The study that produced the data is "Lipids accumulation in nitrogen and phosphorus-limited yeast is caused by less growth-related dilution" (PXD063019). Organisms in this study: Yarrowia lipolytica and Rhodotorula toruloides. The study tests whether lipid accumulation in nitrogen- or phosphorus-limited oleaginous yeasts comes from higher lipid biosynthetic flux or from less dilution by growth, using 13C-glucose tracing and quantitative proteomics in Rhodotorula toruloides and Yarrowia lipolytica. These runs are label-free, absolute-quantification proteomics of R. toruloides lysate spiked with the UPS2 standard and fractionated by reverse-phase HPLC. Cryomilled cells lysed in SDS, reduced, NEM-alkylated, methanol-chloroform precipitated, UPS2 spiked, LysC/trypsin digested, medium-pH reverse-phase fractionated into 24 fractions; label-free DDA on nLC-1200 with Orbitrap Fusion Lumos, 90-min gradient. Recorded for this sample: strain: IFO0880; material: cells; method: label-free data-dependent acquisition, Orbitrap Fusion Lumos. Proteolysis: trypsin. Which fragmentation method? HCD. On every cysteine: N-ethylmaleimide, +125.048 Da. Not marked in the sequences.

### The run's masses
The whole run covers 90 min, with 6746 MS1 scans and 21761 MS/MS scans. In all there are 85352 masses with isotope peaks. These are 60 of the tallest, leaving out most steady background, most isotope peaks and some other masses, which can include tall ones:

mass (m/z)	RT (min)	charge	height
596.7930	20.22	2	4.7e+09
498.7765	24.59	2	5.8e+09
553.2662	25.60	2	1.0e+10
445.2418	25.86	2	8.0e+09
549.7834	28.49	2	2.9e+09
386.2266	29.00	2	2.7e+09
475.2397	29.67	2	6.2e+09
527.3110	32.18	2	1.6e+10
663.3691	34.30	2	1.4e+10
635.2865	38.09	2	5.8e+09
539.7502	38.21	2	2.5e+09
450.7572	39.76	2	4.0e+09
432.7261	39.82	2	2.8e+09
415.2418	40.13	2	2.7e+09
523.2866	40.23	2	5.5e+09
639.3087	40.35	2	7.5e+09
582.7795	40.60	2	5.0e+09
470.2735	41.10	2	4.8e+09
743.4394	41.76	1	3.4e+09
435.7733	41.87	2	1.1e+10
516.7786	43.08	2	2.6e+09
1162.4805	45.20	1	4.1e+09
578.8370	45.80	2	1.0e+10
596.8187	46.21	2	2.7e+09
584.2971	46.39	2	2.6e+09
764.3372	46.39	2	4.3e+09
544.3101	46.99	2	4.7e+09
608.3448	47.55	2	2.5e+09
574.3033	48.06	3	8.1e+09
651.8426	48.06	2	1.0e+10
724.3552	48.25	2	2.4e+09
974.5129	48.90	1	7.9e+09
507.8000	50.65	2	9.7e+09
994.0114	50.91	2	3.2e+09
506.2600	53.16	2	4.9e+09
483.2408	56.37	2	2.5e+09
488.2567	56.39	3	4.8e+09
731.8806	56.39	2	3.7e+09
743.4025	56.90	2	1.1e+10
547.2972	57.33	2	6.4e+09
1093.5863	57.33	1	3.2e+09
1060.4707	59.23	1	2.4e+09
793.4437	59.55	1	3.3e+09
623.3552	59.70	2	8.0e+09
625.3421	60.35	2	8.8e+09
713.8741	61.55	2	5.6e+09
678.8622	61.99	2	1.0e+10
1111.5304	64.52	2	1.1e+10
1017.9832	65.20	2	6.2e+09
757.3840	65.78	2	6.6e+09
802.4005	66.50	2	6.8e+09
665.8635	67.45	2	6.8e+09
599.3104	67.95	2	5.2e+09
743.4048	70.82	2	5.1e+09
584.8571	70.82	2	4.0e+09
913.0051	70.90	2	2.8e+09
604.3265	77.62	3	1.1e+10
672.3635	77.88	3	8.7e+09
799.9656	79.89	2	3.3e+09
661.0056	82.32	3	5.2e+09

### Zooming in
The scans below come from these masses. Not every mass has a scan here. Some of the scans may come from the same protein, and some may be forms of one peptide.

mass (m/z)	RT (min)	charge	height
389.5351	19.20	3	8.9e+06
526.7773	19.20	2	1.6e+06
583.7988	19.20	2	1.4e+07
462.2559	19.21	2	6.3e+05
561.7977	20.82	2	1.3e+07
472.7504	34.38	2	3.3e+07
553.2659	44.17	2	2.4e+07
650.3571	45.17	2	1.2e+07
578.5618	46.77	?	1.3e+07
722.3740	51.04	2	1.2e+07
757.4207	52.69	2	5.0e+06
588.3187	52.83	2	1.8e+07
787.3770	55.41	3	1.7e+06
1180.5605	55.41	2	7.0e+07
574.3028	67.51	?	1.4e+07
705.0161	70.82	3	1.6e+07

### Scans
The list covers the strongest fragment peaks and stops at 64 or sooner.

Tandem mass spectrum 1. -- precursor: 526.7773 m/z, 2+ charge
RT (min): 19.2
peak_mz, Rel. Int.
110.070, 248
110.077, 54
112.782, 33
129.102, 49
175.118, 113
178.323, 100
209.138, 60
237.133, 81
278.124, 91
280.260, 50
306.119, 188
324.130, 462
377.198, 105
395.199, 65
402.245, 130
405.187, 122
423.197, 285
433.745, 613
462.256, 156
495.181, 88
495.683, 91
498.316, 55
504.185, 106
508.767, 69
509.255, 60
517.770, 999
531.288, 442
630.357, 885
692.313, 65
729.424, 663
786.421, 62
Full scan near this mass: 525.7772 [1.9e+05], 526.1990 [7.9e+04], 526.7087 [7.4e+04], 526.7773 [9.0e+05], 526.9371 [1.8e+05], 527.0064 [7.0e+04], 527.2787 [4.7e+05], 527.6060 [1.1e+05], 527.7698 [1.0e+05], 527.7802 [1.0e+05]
Peaks accounted for:
y1 175.118
y3 402.245
y4 531.288
y5 630.357
y6 729.424
y7++ 433.745
y8++ 462.256
b3 324.130
b4 423.197
b3-H2O 306.119
b4-H2O 405.187
p-H2O++ 517.770
int. HV-CO 209.138
int. HV 237.133
imm H 110.070
Hits:
* EGHVVEVQR | confident
From: FGENESH: predicted gene_7.150 protein (FGENESH: predicted gene_7.150, A0A0K3CDV0)

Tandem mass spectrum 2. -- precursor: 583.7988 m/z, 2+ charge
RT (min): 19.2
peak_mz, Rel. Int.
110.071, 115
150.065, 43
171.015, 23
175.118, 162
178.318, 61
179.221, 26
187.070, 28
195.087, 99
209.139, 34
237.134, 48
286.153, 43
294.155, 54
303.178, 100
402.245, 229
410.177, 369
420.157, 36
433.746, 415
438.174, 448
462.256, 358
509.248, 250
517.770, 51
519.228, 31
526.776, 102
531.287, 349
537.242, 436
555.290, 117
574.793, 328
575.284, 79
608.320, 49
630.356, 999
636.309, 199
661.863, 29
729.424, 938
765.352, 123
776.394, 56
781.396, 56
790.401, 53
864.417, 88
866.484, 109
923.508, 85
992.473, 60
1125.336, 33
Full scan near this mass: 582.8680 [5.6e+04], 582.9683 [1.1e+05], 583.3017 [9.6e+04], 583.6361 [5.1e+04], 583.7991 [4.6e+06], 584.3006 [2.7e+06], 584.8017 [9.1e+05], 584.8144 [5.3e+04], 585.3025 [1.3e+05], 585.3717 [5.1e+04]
Compared with scan 1, the neutral mass is about 114.04 Da heavier. The two peak together, so the shorter may have broken off the longer in the ion source. Shared peaks include that scan's y1, y3, y4, y5, y6, y7++ and y8++. Shifted by that mass: scan 1's b3 to 438.174 (b5 here), b4 to 537.242 (b6 here).
Peaks accounted for:
y1 175.118
y2 303.178
y3 402.245
y4 531.287
y5 630.356
y6 729.424
y7 866.484
y7++ 433.746
y8 923.508
y8++ 462.256
y9++ 526.776
y10++ 555.290
b5 438.174
b6 537.242
b7 636.309
b8 765.352
b9 864.417
b10 992.473
y2-NH3 286.153
y9-H2O++ 517.770
b5-H2O 420.157
b6-H2O 519.228
a5 410.177
a6 509.248
p-H2O++ 574.793
p-NH3++ 575.284
int. GE 187.070
int. GH 195.087
int. HV-CO 209.139
int. HV 237.134
int. GHV 294.155
imm H 110.071
Hits:
* GGEGHVVEVQR | confident
From: FGENESH: predicted gene_7.150 protein (FGENESH: predicted gene_7.150, A0A0K3CDV0)

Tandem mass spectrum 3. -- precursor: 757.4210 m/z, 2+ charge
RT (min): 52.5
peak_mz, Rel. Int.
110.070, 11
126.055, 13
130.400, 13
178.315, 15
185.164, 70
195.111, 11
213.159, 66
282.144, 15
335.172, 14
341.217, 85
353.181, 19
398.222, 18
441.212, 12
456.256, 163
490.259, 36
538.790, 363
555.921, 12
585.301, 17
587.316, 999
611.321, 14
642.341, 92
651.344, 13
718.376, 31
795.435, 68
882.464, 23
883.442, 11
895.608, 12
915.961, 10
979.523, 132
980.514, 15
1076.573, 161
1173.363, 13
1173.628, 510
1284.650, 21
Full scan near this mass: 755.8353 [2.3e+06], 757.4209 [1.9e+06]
Peaks accounted for:
y4 456.256
y5 585.301
y7 795.435
y7++ 398.222
y8 882.464
y9 979.523
y9++ 490.259
y10 1076.573
y10++ 538.790
y11 1173.628
y11++ 587.316
y12++ 651.344
b2 213.159
b3 341.217
y12-NH3 1284.650
y12-H2O++ 642.341
a2 185.164
int. PP 195.111
int. PPS 282.144
Hits:
* IVQPPPSPLEPPSR | confident
From: Calcium-channel protein CCH1 (RHTO0S_03e02916g, A0A061ATM7)

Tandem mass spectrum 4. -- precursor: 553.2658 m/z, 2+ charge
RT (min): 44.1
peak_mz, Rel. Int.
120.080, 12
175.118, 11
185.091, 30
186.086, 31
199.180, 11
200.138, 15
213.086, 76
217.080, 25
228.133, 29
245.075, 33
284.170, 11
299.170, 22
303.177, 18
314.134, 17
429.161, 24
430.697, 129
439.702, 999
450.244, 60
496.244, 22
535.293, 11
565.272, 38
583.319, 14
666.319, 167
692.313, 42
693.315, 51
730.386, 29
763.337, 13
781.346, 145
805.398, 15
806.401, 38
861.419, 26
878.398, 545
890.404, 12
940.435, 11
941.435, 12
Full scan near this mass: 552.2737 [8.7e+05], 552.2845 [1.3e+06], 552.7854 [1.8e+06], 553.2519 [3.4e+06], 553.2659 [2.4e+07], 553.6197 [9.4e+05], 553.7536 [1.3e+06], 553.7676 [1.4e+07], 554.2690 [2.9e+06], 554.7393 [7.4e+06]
Peaks accounted for:
y1 175.118
y3 303.177
y4 450.244
y5 565.272
y6 666.319
y7 781.346
y8 878.398
y8++ 439.702
y9++ 496.244
b3 228.133
y7-H2O 763.337
y8-H2O++ 430.697
a3 200.138
int. PD-CO 185.091
int. PD 213.086
int. DT 217.080
int. PDT 314.134
int. PDTD 429.161
imm F 120.080
Hits:
* GGIPDTDFAGR | confident
From: CP-type G domain-containing protein (FGENESH: predicted gene_1.161, A0A0K3C784)

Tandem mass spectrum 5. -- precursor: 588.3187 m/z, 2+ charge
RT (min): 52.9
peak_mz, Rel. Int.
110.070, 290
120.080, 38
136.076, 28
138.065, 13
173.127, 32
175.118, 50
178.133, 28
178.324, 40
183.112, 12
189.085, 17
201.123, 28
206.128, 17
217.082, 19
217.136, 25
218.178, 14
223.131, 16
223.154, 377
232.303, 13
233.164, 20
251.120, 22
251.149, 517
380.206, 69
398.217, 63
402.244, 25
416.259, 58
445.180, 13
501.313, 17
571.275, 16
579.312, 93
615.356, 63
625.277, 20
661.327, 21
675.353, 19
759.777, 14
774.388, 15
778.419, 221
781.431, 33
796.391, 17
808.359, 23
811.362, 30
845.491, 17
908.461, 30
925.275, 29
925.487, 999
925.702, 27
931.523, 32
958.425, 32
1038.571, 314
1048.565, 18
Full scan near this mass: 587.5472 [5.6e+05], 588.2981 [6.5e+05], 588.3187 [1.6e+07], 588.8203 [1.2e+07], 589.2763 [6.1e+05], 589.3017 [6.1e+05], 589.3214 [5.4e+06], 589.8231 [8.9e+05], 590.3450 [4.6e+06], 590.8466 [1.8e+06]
Peaks accounted for:
y1 175.118
y3 402.244
y4 501.313
y5 615.356
y6 778.419
y7 925.487
y8 1038.571
b2 251.149
b3 398.217
b6 774.388
y7-NH3 908.461
b3-H2O 380.206
a2 223.154
p-H2O++ 579.312
imm H 110.070
imm F 120.080
imm Y 136.076
Hits:
* HLFYNVLNR | confident
From: RHTO0S11e01882g1_1 (RHTO0S_11e01882g, A0A061BCG9)

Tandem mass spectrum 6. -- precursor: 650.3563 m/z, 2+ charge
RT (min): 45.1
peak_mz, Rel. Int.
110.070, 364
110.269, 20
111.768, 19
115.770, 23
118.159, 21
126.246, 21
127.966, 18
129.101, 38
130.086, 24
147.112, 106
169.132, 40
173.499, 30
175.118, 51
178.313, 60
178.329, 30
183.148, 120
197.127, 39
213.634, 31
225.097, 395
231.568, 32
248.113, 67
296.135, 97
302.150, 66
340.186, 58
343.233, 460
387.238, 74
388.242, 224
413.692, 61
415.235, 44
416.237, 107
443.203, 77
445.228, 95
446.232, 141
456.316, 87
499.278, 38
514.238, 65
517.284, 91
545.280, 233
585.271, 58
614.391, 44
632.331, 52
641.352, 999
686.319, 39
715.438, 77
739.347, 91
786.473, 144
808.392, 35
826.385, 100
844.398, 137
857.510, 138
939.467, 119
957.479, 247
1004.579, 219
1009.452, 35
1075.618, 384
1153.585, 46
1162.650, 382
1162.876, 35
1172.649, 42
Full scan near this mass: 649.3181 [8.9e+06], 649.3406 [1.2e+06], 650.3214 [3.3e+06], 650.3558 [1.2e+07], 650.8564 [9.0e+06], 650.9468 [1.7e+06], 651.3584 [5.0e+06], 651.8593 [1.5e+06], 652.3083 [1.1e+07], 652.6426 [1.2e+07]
Peaks accounted for:
y1 147.112
y3 343.233
y4 456.316
y6 614.391
y7 715.438
y8 786.473
y9 857.510
y10 1004.579
y11 1075.618
y12 1162.650
b2 225.097
b3 296.135
b4 443.203
b5 514.238
b6 585.271
b7 686.319
b9 844.398
b10 957.479
b12 1153.585
y1-H2O 129.101
y1-NH3 130.086
b9-H2O 826.385
b9-H2O++ 413.692
b10-H2O 939.467
p-H2O++ 641.352
int. PV-CO 169.132
int. PV 197.127
imm H 110.070
Hits:
* HSAFAATSALPVK | confident
From: Calcium-channel protein CCH1 (RHTO0S_03e02916g, A0A061ATM7)

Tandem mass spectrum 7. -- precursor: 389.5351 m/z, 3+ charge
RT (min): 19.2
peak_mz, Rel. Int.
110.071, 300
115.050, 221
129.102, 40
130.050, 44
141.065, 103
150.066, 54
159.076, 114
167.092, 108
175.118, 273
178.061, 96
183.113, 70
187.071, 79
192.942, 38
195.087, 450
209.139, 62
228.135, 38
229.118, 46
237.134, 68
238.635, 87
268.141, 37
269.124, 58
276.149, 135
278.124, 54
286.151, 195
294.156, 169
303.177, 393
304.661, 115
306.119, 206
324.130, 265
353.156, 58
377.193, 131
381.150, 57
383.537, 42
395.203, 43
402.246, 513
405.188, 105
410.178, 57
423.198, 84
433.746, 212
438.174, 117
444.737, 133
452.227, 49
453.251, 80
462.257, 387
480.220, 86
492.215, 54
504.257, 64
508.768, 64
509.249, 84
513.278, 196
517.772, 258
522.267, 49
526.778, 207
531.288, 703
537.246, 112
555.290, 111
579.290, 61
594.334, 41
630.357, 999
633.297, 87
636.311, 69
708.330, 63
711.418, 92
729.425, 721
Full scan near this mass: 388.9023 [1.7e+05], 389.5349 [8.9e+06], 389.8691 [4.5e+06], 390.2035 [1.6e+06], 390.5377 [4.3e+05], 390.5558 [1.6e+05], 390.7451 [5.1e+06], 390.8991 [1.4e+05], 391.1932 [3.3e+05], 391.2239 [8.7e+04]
The same neutral mass as scan 2, at another charge and at about the same time. The peaks in common include scan 2's y3, y4, y5, y6, y7++, y8++, y9++ and y10++.
Peaks accounted for:
y1 175.118
y2 303.177
y3 402.246
y4 531.288
y5 630.357
y6 729.425
y7++ 433.746
y8++ 462.257
y9++ 526.778
y10++ 555.290
b2 115.050
b5 438.174
b6 537.246
b6++ 269.124
b7 636.311
y2-NH3 286.151
y4-H2O 513.278
y6-H2O 711.418
y8-H2O++ 453.251
y9-H2O++ 517.772
a5 410.178
a6 509.249
int. GE-CO 159.076
int. GH-CO 167.092
int. GE 187.071
int. GH 195.087
int. HV-CO 209.139
int. VQ 228.135
int. VE 229.118
int. HV 237.134
int. GHV 294.156
int. EGH-H2O 306.119
int. EGH 324.130
int. GEGH 381.150
int. EGHV 423.198
imm H 110.071
Hits:
* GGEGHVVEVQR | confident
From: FGENESH: predicted gene_7.150 protein (FGENESH: predicted gene_7.150, A0A0K3CDV0)

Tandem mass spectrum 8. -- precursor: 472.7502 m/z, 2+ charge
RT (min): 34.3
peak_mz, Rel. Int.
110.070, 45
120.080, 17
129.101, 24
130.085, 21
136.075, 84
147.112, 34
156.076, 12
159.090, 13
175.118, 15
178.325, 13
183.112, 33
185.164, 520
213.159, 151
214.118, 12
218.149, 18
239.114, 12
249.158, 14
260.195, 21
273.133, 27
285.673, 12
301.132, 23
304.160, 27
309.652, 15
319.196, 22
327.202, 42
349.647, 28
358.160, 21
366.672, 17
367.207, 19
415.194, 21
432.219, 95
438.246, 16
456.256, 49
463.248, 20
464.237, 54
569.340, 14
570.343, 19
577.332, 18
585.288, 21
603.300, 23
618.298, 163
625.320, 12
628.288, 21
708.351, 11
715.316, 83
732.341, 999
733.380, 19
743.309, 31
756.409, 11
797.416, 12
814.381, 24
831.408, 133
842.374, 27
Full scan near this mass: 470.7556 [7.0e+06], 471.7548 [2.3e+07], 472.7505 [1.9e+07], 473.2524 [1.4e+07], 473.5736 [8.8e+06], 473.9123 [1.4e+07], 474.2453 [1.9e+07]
Peaks accounted for:
y2 304.160
y3 432.219
y4 618.298
y4++ 309.652
y5 732.341
y5++ 366.672
y6 831.408
b2 213.159
b3 327.202
y3-NH3 415.194
y5-NH3 715.316
y5-NH3++ 358.160
y6-NH3 814.381
a2 185.164
p-NH3++ 464.237
int. VN 214.118
int. NWQR 585.288
imm W 159.090
Hits:
* LVNWQRE | confident
From: Nucleolar complex-associated protein 3 (Rt10032_c06g2697, A0A511KE73)

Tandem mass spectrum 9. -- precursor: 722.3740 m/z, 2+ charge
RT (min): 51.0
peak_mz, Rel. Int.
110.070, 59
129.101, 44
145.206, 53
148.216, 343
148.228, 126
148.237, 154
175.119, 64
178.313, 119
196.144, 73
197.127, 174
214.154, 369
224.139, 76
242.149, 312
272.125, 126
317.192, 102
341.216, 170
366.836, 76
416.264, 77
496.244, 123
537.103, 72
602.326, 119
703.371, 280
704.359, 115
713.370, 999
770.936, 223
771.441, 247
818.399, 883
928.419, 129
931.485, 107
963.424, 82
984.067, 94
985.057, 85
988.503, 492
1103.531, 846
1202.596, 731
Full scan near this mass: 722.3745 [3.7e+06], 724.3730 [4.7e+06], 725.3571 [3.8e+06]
Peaks accounted for:
y1 175.119
y3 317.192
y4 416.264
y6 602.326
y7 703.371
y8 818.399
y9 931.485
y10 988.503
y11 1103.531
y12 1202.596
b2 242.149
b3 341.216
b2-H2O 224.139
b5-NH3 496.244
a2 214.154
p-H2O++ 713.370
int. VDG 272.125
Hits:
* QLVDGIDTGEVAAR | confident
From: Calcium-channel protein CCH1 (RHTO0S_03e02916g, A0A061ATM7)

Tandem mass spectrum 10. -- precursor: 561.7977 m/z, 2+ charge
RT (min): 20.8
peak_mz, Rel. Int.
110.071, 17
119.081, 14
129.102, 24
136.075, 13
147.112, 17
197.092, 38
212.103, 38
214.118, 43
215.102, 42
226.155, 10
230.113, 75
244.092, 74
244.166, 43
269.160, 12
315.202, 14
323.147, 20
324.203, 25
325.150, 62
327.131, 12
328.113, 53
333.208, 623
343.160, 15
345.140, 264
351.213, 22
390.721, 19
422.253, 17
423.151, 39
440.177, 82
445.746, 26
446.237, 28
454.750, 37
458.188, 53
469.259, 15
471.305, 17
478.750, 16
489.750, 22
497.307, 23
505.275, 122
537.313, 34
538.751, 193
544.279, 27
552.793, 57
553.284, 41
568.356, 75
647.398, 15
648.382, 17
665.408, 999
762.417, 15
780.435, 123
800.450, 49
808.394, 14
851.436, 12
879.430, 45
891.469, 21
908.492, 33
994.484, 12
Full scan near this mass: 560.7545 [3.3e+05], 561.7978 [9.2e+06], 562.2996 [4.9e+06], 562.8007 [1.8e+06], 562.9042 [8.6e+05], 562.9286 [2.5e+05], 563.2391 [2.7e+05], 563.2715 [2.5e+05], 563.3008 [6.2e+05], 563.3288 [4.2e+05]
Peaks accounted for:
y1 147.112
y2 244.166
y3 315.202
y4 471.305
y5 568.356
y6 665.408
y6++ 333.208
y7 780.435
y7++ 390.721
y8 908.492
y8++ 454.750
y9++ 505.275
b2 215.102
b3 343.160
b4 458.188
b7 808.394
b8 879.430
y1-H2O 129.102
y2-H2O 226.155
y6-NH3 648.382
y7-H2O 762.417
y8-NH3 891.469
y8-H2O++ 445.746
y8-NH3++ 446.237
b2-H2O 197.092
b3-H2O 325.150
b4-H2O 440.177
a8 851.436
p-H2O++ 552.793
p-NH3++ 553.284
int. TQ-H2O 212.103
int. TQ 230.113
int. QD 244.092
int. TQD-H2O 327.131
int. TQD 345.140
int. PPR 351.213
int. PPRA 422.253
Hits:
* [Acetyl]-ATQDPPRAPK | confident
From: Transmembrane protein (FGENESH: predicted gene_6.529, A0A0K3CKL0)

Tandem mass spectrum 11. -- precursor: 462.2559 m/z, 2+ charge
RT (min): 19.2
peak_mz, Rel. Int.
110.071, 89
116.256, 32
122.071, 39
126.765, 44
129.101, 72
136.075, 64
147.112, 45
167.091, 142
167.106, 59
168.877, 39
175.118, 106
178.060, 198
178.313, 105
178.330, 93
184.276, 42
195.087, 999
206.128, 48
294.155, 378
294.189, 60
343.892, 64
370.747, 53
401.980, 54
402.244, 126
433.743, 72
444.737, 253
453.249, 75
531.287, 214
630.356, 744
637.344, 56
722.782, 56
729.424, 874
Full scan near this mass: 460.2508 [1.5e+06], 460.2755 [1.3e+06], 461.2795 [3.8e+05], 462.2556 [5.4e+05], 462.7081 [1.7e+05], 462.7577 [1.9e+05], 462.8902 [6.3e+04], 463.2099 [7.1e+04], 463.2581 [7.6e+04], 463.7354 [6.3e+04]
Against scan 1, this peptide measures about 129.04 Da lighter. The two peak together, so the shorter may have broken off the longer in the ion source. Shared peaks include scan 1's y1, y3, y4, y5, y6 and y7++. Moved by the same mass: scan 1's b3 to 195.087 (b2 here), b4 to 294.155 (b3 here).
Peaks accounted for:
y1 175.118
y3 402.244
y4 531.287
y5 630.356
y6 729.424
y7++ 433.743
b2 195.087
b3 294.155
a2 167.091
p-H2O++ 453.249
imm H 110.071
Hits:
* GHVVEVQR | confident
From: FGENESH: predicted gene_7.150 protein (FGENESH: predicted gene_7.150, A0A0K3CDV0)

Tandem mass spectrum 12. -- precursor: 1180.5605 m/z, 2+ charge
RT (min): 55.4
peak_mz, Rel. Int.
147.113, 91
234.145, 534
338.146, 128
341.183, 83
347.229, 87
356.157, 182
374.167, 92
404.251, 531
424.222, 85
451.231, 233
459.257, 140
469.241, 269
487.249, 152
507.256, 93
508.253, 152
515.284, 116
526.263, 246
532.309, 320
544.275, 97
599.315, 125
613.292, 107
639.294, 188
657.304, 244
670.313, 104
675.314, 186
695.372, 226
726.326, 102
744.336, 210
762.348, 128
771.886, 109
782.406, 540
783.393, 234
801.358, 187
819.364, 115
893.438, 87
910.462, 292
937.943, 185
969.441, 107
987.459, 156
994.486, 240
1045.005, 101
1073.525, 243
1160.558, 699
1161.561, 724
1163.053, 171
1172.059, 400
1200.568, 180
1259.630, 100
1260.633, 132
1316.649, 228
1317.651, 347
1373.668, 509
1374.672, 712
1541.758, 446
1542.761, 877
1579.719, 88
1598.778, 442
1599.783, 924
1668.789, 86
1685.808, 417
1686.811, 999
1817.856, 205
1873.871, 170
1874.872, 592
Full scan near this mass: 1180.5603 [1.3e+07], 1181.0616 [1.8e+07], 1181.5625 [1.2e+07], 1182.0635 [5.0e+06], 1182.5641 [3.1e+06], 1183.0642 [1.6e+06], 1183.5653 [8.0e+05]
Peaks accounted for:
y1 147.113
y2 234.145
y3 347.229
y4 404.251
y5 532.309
y6 695.372
y7 782.406
y8 910.462
y9 1073.525
y10 1160.558
y11 1259.630
y12 1316.649
y13 1373.668
y15 1541.758
y16 1598.778
y17 1685.808
y19 1873.871
b5 374.167
b6 487.249
b7 544.275
b8 675.314
b9 762.348
b10 819.364
b12 987.459
b15 1200.568
y5-NH3 515.284
y8-NH3 893.438
y17-NH3 1668.789
b5-H2O 356.157
b6-H2O 469.241
b7-H2O 526.263
b8-H2O 657.304
b9-H2O 744.336
b10-H2O 801.358
b12-H2O 969.441
a6 459.257
p-NH3++ 1172.059
y10 13C 1161.561
y11 13C 1260.633
y12 13C 1317.651
y13 13C 1374.672
Hits:
* AGGSTLGMSGPAGGVSYQSYQGISK | confident
From: SH3 domain-containing protein (AAT19DRAFT_9023, A0A2T0AIV9)

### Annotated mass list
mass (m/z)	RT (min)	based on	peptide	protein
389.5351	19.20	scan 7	GGEGHVVEVQR	FGENESH: predicted gene_7.150 protein (A0A0K3CDV0)
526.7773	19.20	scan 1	EGHVVEVQR	FGENESH: predicted gene_7.150 protein (A0A0K3CDV0)
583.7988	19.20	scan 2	GGEGHVVEVQR	FGENESH: predicted gene_7.150 protein (A0A0K3CDV0)
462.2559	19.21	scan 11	GHVVEVQR	FGENESH: predicted gene_7.150 protein (A0A0K3CDV0)
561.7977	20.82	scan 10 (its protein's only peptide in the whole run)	[Acetyl]-ATQDPPRAPK	Transmembrane protein (A0A0K3CKL0) (rests on one peptide)
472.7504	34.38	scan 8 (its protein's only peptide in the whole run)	LVNWQRE	Nucleolar complex-associated protein 3 (A0A511KE73) (rests on one peptide)
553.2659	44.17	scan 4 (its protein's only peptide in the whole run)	GGIPDTDFAGR	CP-type G domain-containing protein (A0A0K3C784) (rests on one peptide)
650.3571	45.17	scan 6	HSAFAATSALPVK	Calcium-channel protein CCH1 (A0A061ATM7)
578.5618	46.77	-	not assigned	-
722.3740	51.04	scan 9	QLVDGIDTGEVAAR	Calcium-channel protein CCH1 (A0A061ATM7)
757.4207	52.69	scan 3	IVQPPPSPLEPPSR	Calcium-channel protein CCH1 (A0A061ATM7)
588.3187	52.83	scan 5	HLFYNVLNR	RHTO0S11e01882g1_1 (A0A061BCG9)
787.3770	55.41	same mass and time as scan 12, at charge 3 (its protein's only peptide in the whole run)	AGGSTLGMSGPAGGVSYQSYQGISK	SH3 domain-containing protein (A0A2T0AIV9) (rests on one peptide)
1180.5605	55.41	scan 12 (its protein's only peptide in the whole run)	AGGSTLGMSGPAGGVSYQSYQGISK	SH3 domain-containing protein (A0A2T0AIV9) (rests on one peptide)
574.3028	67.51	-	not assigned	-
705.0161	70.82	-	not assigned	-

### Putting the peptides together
- Scans 1, 2, 7 and 11: 3 peptides of FGENESH: predicted gene_7.150 protein (FGENESH: predicted gene_7.150, A0A0K3CDV0). These scans cover residues 130-140 of its 174 residues.
- Scans 3, 6 and 9: 3 peptides of Calcium-channel protein CCH1 (RHTO0S_03e02916g, A0A061ATM7). These scans cover residues 966-978, 1343-1356 and 2108-2121 of its 2252 residues.